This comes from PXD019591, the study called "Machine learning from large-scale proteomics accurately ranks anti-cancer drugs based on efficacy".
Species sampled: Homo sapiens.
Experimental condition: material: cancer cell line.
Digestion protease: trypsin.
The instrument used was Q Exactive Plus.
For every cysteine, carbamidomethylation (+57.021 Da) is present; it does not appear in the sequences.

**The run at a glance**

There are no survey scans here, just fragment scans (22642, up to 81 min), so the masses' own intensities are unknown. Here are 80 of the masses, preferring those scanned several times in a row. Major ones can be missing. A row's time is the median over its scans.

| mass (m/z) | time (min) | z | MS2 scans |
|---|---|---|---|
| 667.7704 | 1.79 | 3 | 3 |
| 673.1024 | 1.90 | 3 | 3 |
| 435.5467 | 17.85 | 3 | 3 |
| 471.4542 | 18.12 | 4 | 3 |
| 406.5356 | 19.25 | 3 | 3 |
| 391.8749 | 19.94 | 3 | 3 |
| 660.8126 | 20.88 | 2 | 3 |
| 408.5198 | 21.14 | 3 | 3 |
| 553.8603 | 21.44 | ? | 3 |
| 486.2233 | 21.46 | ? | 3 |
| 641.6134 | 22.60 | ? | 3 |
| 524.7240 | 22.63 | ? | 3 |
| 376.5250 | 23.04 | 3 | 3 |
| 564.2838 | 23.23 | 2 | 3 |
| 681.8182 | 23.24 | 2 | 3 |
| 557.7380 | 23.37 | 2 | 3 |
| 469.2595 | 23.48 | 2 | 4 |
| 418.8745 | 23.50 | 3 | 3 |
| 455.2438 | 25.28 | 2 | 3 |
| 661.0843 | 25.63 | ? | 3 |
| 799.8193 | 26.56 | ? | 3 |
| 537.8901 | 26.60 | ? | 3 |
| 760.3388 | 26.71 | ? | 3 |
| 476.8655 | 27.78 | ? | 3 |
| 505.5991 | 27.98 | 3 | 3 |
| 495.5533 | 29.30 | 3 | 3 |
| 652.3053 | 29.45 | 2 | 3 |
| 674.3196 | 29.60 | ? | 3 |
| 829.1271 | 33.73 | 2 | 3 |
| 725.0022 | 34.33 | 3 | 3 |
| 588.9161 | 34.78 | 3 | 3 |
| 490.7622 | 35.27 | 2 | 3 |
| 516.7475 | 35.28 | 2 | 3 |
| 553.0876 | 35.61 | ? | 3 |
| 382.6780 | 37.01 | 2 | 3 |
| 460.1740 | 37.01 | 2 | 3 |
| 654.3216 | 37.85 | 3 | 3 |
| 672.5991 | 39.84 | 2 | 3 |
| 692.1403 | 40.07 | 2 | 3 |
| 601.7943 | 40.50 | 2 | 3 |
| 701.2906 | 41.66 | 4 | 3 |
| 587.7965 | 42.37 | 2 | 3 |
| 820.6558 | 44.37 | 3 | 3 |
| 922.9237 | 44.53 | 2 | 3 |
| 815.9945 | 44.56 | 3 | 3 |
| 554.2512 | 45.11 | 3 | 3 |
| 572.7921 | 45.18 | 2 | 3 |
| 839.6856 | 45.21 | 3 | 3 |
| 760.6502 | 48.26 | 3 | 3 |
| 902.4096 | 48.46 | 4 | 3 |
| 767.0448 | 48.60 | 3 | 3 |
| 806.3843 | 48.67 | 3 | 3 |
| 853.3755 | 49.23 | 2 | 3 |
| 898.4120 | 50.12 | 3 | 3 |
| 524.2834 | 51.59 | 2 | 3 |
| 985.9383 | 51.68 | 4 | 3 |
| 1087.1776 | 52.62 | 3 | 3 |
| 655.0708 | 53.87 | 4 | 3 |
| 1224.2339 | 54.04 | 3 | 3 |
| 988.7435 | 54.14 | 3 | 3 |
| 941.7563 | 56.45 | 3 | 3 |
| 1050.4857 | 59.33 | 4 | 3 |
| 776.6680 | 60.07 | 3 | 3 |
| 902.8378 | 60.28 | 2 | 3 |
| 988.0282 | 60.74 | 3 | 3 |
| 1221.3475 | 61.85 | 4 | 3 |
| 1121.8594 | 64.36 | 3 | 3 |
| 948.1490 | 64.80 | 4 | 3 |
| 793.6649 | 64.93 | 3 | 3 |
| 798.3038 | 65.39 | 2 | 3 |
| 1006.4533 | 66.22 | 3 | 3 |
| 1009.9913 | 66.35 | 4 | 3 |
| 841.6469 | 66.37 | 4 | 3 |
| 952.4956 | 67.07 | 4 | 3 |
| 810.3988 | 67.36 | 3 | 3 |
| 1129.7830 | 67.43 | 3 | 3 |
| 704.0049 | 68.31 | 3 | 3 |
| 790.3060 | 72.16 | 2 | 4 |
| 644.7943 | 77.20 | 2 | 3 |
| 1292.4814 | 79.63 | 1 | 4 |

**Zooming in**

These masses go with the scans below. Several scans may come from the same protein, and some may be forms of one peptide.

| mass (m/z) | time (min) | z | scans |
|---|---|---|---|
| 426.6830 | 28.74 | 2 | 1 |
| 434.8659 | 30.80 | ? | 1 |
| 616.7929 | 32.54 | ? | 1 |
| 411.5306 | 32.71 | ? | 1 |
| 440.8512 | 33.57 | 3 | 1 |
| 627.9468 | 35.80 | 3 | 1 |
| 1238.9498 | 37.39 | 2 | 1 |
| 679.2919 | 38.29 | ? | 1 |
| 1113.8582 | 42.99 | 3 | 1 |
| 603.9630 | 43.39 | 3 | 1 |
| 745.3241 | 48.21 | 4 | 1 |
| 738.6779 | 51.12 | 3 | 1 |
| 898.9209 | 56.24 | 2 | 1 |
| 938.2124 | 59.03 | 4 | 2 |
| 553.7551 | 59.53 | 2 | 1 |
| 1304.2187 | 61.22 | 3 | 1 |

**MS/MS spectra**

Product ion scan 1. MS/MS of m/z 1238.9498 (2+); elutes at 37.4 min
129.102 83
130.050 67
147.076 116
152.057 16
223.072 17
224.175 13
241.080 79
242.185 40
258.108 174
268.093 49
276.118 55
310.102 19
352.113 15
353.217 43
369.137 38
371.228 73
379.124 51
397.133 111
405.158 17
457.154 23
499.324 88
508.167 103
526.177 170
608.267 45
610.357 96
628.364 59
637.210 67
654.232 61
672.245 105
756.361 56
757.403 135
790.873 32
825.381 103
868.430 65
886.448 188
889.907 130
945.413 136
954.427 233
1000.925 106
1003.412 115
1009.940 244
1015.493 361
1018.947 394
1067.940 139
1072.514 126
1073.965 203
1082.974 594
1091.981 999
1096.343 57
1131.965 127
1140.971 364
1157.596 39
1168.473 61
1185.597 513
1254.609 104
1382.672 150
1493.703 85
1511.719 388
What it could be: unassigned

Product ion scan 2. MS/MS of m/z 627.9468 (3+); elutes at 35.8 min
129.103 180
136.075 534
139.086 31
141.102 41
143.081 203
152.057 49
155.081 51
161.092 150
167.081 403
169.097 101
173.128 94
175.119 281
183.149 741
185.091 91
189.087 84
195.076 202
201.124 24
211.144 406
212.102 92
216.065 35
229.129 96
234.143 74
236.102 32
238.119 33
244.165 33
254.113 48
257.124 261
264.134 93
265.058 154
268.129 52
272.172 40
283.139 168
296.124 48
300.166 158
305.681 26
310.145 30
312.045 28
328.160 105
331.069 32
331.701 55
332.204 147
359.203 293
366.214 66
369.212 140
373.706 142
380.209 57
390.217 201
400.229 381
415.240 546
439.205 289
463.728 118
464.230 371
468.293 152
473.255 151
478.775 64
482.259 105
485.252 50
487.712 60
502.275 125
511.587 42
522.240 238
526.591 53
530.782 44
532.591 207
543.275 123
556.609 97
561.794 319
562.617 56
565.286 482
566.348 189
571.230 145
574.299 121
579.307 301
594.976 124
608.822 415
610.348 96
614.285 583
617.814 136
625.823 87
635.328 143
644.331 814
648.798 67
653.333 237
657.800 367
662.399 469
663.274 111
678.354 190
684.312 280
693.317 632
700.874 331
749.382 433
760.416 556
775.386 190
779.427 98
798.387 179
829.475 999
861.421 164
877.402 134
What it could be:
1. STPLASPSPS[+79.9663]PGRS[+79.9663]PQR 95%
Source protein: Protein ELYS (AHCTF1, Q8WYP5)
Peak annotations:
y1	175.12
y3	400.23
y7	877.40
y7++	439.21
y9++	571.23
y11++	663.27
b2	189.09
y7-H3PO4	779.43
y7-H3PO4++	390.22
y9-H3PO4++	522.24
y11-H3PO4++	614.29
y12-H3PO4++	657.80
y13-H3PO4++	693.32
y15-H3PO4++	798.39
b3-H2O	268.13
a2	161.09
internal PLAS	369.21

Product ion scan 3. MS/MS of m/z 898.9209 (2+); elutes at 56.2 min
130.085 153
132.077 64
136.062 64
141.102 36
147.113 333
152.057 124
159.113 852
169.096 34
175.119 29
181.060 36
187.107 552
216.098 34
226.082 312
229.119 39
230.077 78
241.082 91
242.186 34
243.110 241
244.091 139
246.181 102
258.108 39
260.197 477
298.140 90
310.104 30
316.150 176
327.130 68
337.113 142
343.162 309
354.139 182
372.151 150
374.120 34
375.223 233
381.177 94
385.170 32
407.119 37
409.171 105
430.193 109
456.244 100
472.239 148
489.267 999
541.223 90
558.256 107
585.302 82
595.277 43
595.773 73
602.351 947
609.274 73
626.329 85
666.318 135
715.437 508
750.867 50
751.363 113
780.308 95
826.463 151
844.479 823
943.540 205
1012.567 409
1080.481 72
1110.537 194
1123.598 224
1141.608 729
What it could be:
1. SVENQES[+79.9663]VEIINDLK 99%
Source protein: Protein ELYS (AHCTF1, Q8WYP5)
Peak annotations:
y1	147.11
y2	260.20
y3	375.22
y4	489.27
y5	602.35
y6	715.44
y7	844.48
y8	943.54
y9	1110.54
b2	187.11
b3	316.15
b4	430.19
b5	558.26
y1-NH3	130.09
y2-H2O	242.19
y4-NH3	472.24
y7-H2O	826.46
y9-H3PO4	1012.57
y10-H3PO4	1141.61
b2-H2O	169.10
b3-H2O	298.14
b5-NH3	541.22
a2	159.11
internal EN-CO	216.10
internal EN-H2O	226.08
internal VE	229.12
internal ND	230.08
internal NQ	243.11
internal EN	244.09
internal QE	258.11
internal VEN	343.16
internal ENQ-H2O	354.14
internal ENQ	372.15
internal IIND	456.24

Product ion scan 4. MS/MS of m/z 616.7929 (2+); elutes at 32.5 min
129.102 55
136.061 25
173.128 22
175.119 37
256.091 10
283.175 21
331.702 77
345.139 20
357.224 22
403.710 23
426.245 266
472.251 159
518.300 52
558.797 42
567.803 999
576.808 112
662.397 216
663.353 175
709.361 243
What it could be:
1. SLRDPAS[+79.9663]PPGR 99%
Source protein: DENN domain-containing protein 4B (DENND4B, O75064)
Peak annotations:
y1	175.12
y4	426.25
b3	357.22
b4	472.25
y7-H3PO4	663.35
b7-H3PO4	709.36
b8-H3PO4++	403.71
a2	173.13
p-H3PO4++	567.80

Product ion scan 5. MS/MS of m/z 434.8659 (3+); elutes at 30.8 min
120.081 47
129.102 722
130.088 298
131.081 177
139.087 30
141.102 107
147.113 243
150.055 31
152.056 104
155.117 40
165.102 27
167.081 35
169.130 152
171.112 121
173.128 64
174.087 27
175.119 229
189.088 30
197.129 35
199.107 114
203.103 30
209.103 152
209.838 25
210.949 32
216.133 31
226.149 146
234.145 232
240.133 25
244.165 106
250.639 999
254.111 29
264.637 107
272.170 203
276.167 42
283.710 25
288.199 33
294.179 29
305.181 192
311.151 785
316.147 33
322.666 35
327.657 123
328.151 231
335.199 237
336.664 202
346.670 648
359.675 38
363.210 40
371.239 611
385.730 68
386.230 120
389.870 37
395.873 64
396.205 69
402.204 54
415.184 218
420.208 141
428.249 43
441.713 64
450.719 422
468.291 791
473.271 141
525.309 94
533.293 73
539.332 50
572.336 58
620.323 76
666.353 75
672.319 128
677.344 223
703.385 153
What it could be:
1. HAHS[+79.9663]LGSLDASK 99%
Source protein: Isoform 3 of Ligand-dependent corepressor (LCOR, Q96JN0-3)
Peak annotations:
y1	147.11
y2	234.15
y3	305.18
y4	420.21
y5	533.29
y6	620.32
y7	677.34
b2	209.10
y1-H2O	129.10
y1-NH3	130.09
y2-H2O	216.13
b3-H2O	328.15
b4-H3PO4	415.18
b5-H3PO4++	264.64
b7-H3PO4	672.32
b7-H3PO4++	336.66
b9-H3PO4++	450.72
p-H3PO4+++	402.20
internal SLD	316.15

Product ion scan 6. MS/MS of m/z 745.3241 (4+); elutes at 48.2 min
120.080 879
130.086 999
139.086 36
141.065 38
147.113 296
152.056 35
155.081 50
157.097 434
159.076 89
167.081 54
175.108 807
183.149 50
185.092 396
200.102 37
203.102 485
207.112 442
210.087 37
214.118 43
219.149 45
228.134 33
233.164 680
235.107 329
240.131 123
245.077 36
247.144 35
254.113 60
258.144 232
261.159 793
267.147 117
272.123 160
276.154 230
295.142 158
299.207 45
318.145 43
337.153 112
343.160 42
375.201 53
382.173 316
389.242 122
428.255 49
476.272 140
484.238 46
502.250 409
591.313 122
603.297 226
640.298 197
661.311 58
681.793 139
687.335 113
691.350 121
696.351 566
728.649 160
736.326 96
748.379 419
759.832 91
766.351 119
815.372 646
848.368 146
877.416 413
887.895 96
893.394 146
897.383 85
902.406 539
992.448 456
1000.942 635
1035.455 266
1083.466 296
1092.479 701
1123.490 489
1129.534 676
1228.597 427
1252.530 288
What it could be:
1. TTSFFLNS[+79.9663]PEKEHQEMDEGSQSLEK 98%
Source protein: Protein ELYS (AHCTF1, Q8WYP5)
Peak annotations:
y1	147.11
y2	276.15
y3	389.24
y4	476.27
y6	691.35
y7	748.38
y8	877.42
y9	992.45
y10	1123.49
y11	1252.53
y15++	887.90
y17++	1000.94
b2	203.10
y1-NH3	130.09
y2-H2O	258.14
y12-H2O++	681.79
y18-H3PO4++	1035.46
y19-H3PO4++	1092.48
b2-H2O	185.09
b3-H2O	272.12
a2	175.11
internal SF-CO	207.11
internal LN	228.13
internal FL-CO	233.16
internal SF	235.11
internal DE	245.08
internal FL	261.16
internal FF-CO	267.15
internal FF	295.14
internal FLN	375.20
internal SFF	382.17
internal PEKE	484.24
Imm-F	120.08

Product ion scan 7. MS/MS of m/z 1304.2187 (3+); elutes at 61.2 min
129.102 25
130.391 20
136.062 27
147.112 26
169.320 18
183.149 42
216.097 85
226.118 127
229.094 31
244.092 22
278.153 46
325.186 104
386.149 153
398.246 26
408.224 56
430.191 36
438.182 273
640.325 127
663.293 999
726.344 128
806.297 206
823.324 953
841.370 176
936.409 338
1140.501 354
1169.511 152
What it could be:
1. VGS[+79.9663]QGSDLDSSATPINTVDVNNESSSEGFICPQCMK 40%
2. VGSQGS[+79.9663]DLDSSATPINTVDVNNESSSEGFICPQCMK 15%
3. VGSQGSDLDSSAT[+79.9663]PINTVDVNNESSSEGFICPQCMK 10%
4. VGSQGSDLDSSATPINTVDVNNESS[+79.9663]SEGFICPQCMK 5%
5. anything else 30%
Source protein: Early endosome antigen 1 (EEA1, Q15075), if the peptide is right
Peak annotations for the first candidate:
y1	147.11
y2	278.15
y3	438.18
y5	663.29
y6	823.32
y7	936.41
y9	1140.50
b3-H3PO4	226.12
b8-H3PO4	726.34
b9-H3PO4	841.37
a2	129.10
internal NT	216.10
internal NN	229.09
internal NE	244.09
internal PIN	325.19
internal CPQ	386.15
internal NTVD	430.19
internal PINTVD	640.33

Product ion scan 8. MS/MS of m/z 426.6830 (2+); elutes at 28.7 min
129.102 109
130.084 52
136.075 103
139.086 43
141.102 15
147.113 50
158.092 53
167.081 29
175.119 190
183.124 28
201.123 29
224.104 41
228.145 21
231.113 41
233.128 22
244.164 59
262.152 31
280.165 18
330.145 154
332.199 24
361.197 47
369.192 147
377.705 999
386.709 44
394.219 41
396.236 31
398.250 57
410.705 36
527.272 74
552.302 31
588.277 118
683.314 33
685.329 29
What it could be: none found

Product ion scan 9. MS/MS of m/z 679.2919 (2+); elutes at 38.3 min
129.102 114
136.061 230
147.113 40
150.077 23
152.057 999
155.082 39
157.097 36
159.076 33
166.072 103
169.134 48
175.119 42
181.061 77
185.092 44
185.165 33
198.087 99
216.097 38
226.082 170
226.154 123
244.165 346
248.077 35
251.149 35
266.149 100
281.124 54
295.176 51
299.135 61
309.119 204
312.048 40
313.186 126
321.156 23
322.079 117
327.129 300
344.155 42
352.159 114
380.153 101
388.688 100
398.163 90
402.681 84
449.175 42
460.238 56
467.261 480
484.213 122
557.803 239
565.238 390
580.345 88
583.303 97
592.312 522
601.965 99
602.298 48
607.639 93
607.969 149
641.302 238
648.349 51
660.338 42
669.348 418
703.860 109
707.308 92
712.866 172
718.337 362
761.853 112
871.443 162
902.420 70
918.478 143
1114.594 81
What it could be:
1. KPY[+79.9663]CNAHYPK 65%
2. KPYCNAHY[+79.9663]PK 25%
Source protein: LIM and SH3 domain protein 1 (LASP1, Q14847) (or a close relative)
Peak annotations for the first candidate:
y1	147.11
y2	244.17
b2	226.15
y1-H2O	129.10

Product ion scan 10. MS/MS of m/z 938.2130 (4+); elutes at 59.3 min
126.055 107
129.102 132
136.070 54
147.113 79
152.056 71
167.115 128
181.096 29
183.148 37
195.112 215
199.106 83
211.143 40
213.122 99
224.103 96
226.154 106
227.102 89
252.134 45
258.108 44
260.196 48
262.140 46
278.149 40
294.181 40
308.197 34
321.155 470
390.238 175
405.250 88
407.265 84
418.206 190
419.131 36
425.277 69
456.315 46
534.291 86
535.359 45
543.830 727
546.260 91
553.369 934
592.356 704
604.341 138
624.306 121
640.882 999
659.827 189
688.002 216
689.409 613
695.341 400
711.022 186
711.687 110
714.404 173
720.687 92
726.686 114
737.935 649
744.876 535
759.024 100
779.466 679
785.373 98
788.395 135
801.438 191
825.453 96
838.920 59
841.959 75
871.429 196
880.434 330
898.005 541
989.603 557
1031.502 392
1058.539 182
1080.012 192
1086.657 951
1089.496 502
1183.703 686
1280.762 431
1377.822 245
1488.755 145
What it could be:
1. KPSKYPLCSADAAVSTT[+79.9663]PPGS[+79.9663]PPPPPPLPEPPVLK 90%
Source protein: Death-inducer obliterator 1 (DIDO1, Q9BTC0)
Peak annotations:
y1	147.11
y2	260.20
y4	456.32
y5	553.37
y7	779.47
y7++	390.24
y9	989.60
y10	1086.66
y10++	543.83
y11	1183.70
y11++	592.36
y12	1280.76
y12++	640.88
y13	1377.82
y13++	689.41
y14++	737.94
b2	226.15
b5	604.34
b11++	624.31
b12++	659.83
b13++	695.34
b14	1488.76
b14++	744.88
b15++	788.40
b16++	838.92
y1-H2O	129.10
y18-H3PO4++	898.01
b17-H3PO4++	880.43
b21-H3PO4++	1089.50
internal PP-CO	167.12
internal PL-CO	183.15
internal PP	195.11
internal PE-CO	199.11
internal PL	211.14
internal PE	227.10
internal PPG	252.13
internal ADA	258.11
internal PPV	294.18
internal PPL	308.20
internal PPPL	405.25
internal PPVL	407.27
internal PPGS[+79.9663]	419.13
internal PPLPE	534.29

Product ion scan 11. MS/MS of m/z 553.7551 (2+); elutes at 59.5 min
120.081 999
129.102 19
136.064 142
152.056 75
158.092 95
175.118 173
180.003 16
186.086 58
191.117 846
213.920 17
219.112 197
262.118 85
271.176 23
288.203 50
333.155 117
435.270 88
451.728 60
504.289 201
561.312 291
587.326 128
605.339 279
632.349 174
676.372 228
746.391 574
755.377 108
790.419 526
What it could be:
1. AFNATS[+79.9663]FLR 95%
Source protein: Calcium/calmodulin-dependent protein kinase type 1B (PNCK, Q6P2M8)
Peak annotations:
y1	175.12
y2	288.20
y3	435.27
b2	219.11
b3	333.16
y1-NH3	158.09
y2-NH3	271.18
y4-H3PO4	504.29
y5-H3PO4	605.34
y6-H3PO4	676.37
y7-H3PO4	790.42
a2	191.12
internal NA	186.09
internal FN	262.12
Imm-F	120.08

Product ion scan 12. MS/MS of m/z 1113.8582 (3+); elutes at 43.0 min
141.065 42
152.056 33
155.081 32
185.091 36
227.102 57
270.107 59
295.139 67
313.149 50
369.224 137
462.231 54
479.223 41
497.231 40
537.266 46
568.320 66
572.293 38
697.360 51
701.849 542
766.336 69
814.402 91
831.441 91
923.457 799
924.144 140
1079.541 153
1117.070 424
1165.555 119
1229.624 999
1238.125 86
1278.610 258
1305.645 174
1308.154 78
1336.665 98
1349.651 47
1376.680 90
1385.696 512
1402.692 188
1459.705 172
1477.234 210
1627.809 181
What it could be:
1. GTEPSPGGTPQPSRPVS[+79.9663]PAGPPEGVPEEAQPPR 80%
2. GTEPSPGGTPQPS[+79.9663]RPVSPAGPPEGVPEEAQPPR 10%
Source protein: B-cell CLL/lymphoma 7 protein family member C (BCL7C, Q8WUZ0)
Peak annotations for the first candidate:
y3	369.22
y5	568.32
y6	697.36
y8	923.46
y8++	462.23
y10	1079.54
y12	1305.65
y13	1402.69
y13++	701.85
y14	1459.71
y16	1627.81
y16++	814.40
y24++	1278.61
b14	1349.65
y22-H3PO4++	1117.07
y24-H3PO4++	1229.62
b2-H2O	141.07
b3-H2O	270.11
b9-H2O	766.34
internal PG	155.08
internal PS	185.09
internal EP	227.10
internal QPS-H2O	295.14
internal QPS	313.15
internal PSPGGT	497.23

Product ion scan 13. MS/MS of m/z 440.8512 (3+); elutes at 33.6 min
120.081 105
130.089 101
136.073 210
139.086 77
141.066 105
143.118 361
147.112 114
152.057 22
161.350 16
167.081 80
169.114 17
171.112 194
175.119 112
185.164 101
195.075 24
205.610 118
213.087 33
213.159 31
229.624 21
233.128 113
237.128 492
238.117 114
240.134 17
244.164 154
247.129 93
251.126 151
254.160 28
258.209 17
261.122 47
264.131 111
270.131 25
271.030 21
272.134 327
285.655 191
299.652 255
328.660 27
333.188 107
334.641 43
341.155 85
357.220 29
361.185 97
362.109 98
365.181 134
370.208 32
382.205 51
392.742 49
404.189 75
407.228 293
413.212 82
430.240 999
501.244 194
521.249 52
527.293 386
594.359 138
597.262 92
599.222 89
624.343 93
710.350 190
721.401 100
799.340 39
What it could be:
1. S[+79.9663]APPS[+79.9663]PPPPGTR 99%
Source protein: G-protein-signaling modulator 3 (GPSM3, Q9Y4H4)
Peak annotations:
y1	175.12
y3	333.19
y4	430.24
y5	527.29
y6	624.34
y7	721.40
y4-NH3	413.21
b2-H3PO4	141.07
b3-H3PO4	238.12
b6-H3PO4	599.22
internal PPS[+79.9663]	362.11

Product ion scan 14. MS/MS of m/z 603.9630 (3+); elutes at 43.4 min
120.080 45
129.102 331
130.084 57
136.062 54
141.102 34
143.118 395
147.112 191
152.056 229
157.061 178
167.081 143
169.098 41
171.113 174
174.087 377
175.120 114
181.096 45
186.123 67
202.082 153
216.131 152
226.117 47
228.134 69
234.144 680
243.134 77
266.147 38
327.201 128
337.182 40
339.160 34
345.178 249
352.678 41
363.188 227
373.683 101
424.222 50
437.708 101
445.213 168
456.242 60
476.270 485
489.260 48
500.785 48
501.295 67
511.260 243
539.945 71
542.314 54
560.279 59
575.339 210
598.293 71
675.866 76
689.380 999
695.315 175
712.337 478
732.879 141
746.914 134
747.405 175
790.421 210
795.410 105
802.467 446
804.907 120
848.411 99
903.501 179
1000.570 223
What it could be:
1. NSSRPST[+79.9663]PTINVLESK 60%
2. NSSRPS[+79.9663]TPTINVLESK 40%
Source protein: Histone-lysine N-methyltransferase EZH2 (EZH2, Q15910)
Peak annotations for the first candidate:
y1	147.11
y2	234.14
y3	363.19
y4	476.27
y5	575.34
y6	689.38
y7	802.47
y8	903.50
y9	1000.57
y9++	500.79
y14++	804.91
y15++	848.41
b2	202.08
b4	445.21
y1-H2O	129.10
y2-H2O	216.13
y3-H2O	345.18
y10-H3PO4++	542.31
b7-H3PO4	712.34
a2	174.09
p-NH3+++	598.29
internal IN	228.13
internal LE	243.13
internal INV	327.20
internal NVLE	456.24

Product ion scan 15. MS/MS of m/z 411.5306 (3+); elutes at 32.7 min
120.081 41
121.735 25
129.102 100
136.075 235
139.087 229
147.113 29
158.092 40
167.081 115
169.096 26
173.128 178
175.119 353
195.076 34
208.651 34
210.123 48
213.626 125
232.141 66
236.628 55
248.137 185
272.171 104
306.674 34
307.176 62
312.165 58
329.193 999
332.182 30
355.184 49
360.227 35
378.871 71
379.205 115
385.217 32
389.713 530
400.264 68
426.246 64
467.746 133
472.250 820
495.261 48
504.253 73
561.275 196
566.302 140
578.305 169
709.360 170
Same neutral mass as scan 4, at another charge and at about the same time. Shared peaks include that scan's b4, y1 and y4.
What it could be:
1. SLRDPAS[+79.9663]PPGR 99%
Source protein: DENN domain-containing protein 4B (DENND4B, O75064)
Peak annotations:
y1	175.12
y2	232.14
y3	329.19
y4	426.25
y4++	213.63
b4	472.25
b4++	236.63
y1-NH3	158.09
y3-NH3	312.17
y5-H3PO4	495.26
y5-H3PO4++	248.14
y6-H3PO4	566.30
y7-H3PO4++	332.18
y9-H3PO4++	467.75
b7-H3PO4	709.36
b7-H3PO4++	355.18
a2	173.13
p-H3PO4+++	378.87
internal PA	169.10
internal LRD	385.22

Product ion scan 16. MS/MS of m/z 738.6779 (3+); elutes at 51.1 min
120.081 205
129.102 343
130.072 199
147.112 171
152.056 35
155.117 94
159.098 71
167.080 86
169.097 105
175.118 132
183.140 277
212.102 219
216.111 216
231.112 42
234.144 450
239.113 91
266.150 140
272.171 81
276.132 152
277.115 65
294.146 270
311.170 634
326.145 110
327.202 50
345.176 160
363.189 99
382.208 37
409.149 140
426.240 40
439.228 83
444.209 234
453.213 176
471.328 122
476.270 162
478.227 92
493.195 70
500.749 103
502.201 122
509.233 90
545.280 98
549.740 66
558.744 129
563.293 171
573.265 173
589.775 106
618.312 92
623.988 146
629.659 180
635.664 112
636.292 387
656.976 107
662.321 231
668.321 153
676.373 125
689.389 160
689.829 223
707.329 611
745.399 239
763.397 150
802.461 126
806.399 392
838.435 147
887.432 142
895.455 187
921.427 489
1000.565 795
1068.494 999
What it could be:
1. LPNNSSRPS[+79.9663]T[+79.9663]PTINVLESK 40%
2. LPNNSS[+79.9663]RPST[+79.9663]PTINVLESK 20%
3. LPNNS[+79.9663]SRPST[+79.9663]PTINVLESK 10%
4. LPNNSS[+79.9663]RPS[+79.9663]TPTINVLESK 10%
5. anything else 20%
Source protein: Histone-lysine N-methyltransferase EZH2 (EZH2, Q15910), if the peptide is right
Peak annotations for the first candidate:
y1	147.11
y2	234.14
y3	363.19
y4	476.27
y6	689.39
y7	802.46
y9	1000.57
b4	439.23
y1-H2O	129.10
y3-H2O	345.18
b5-NH3	509.23
b10-H3PO4++	558.74

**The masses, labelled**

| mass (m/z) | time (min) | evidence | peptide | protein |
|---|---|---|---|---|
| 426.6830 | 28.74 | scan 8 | not assigned | - |
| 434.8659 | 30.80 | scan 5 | HAHS[+79.9663]LGSLDASK | LCOR |
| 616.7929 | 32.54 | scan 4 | SLRDPAS[+79.9663]PPGR | DENND4B |
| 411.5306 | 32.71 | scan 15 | SLRDPAS[+79.9663]PPGR | DENND4B |
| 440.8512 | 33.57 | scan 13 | S[+79.9663]APPS[+79.9663]PPPPGTR | GPSM3 |
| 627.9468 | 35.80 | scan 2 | STPLASPSPS[+79.9663]PGRS[+79.9663]PQR | AHCTF1 |
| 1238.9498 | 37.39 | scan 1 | not assigned | - |
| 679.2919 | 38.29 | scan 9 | KPY[+79.9663]CNAHYPK (site uncertain) | LASP1 (or a close relative) |
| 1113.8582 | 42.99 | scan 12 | GTEPSPGGTPQPSRPVS[+79.9663]PAGPPEGVPEEAQPPR (site uncertain) | BCL7C |
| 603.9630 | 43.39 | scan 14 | NSSRPST[+79.9663]PTINVLESK (site uncertain) | EZH2 |
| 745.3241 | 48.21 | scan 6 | TTSFFLNS[+79.9663]PEKEHQEMDEGSQSLEK | AHCTF1 |
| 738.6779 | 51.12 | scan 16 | LPNNSSRPS[+79.9663]T[+79.9663]PTINVLESK (only a guess) | EZH2, if the peptide is right |
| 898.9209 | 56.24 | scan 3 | SVENQES[+79.9663]VEIINDLK | AHCTF1 |
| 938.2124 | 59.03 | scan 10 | KPSKYPLCSADAAVSTT[+79.9663]PPGS[+79.9663]PPPPPPLPEPPVLK | DIDO1 |
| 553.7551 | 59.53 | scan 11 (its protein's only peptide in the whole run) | AFNATS[+79.9663]FLR | PNCK (rests on one peptide) |
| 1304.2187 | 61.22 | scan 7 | VGS[+79.9663]QGSDLDSSATPINTVDVNNESSSEGFICPQCMK (only a guess) | EEA1, if the peptide is right |

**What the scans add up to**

- Scans 2, 3 and 6: 3 peptides of Protein ELYS (AHCTF1, Q8WYP5). These scans cover residues 1209-1225, 1276-1300 and 1878-1892 of its 2266 residues.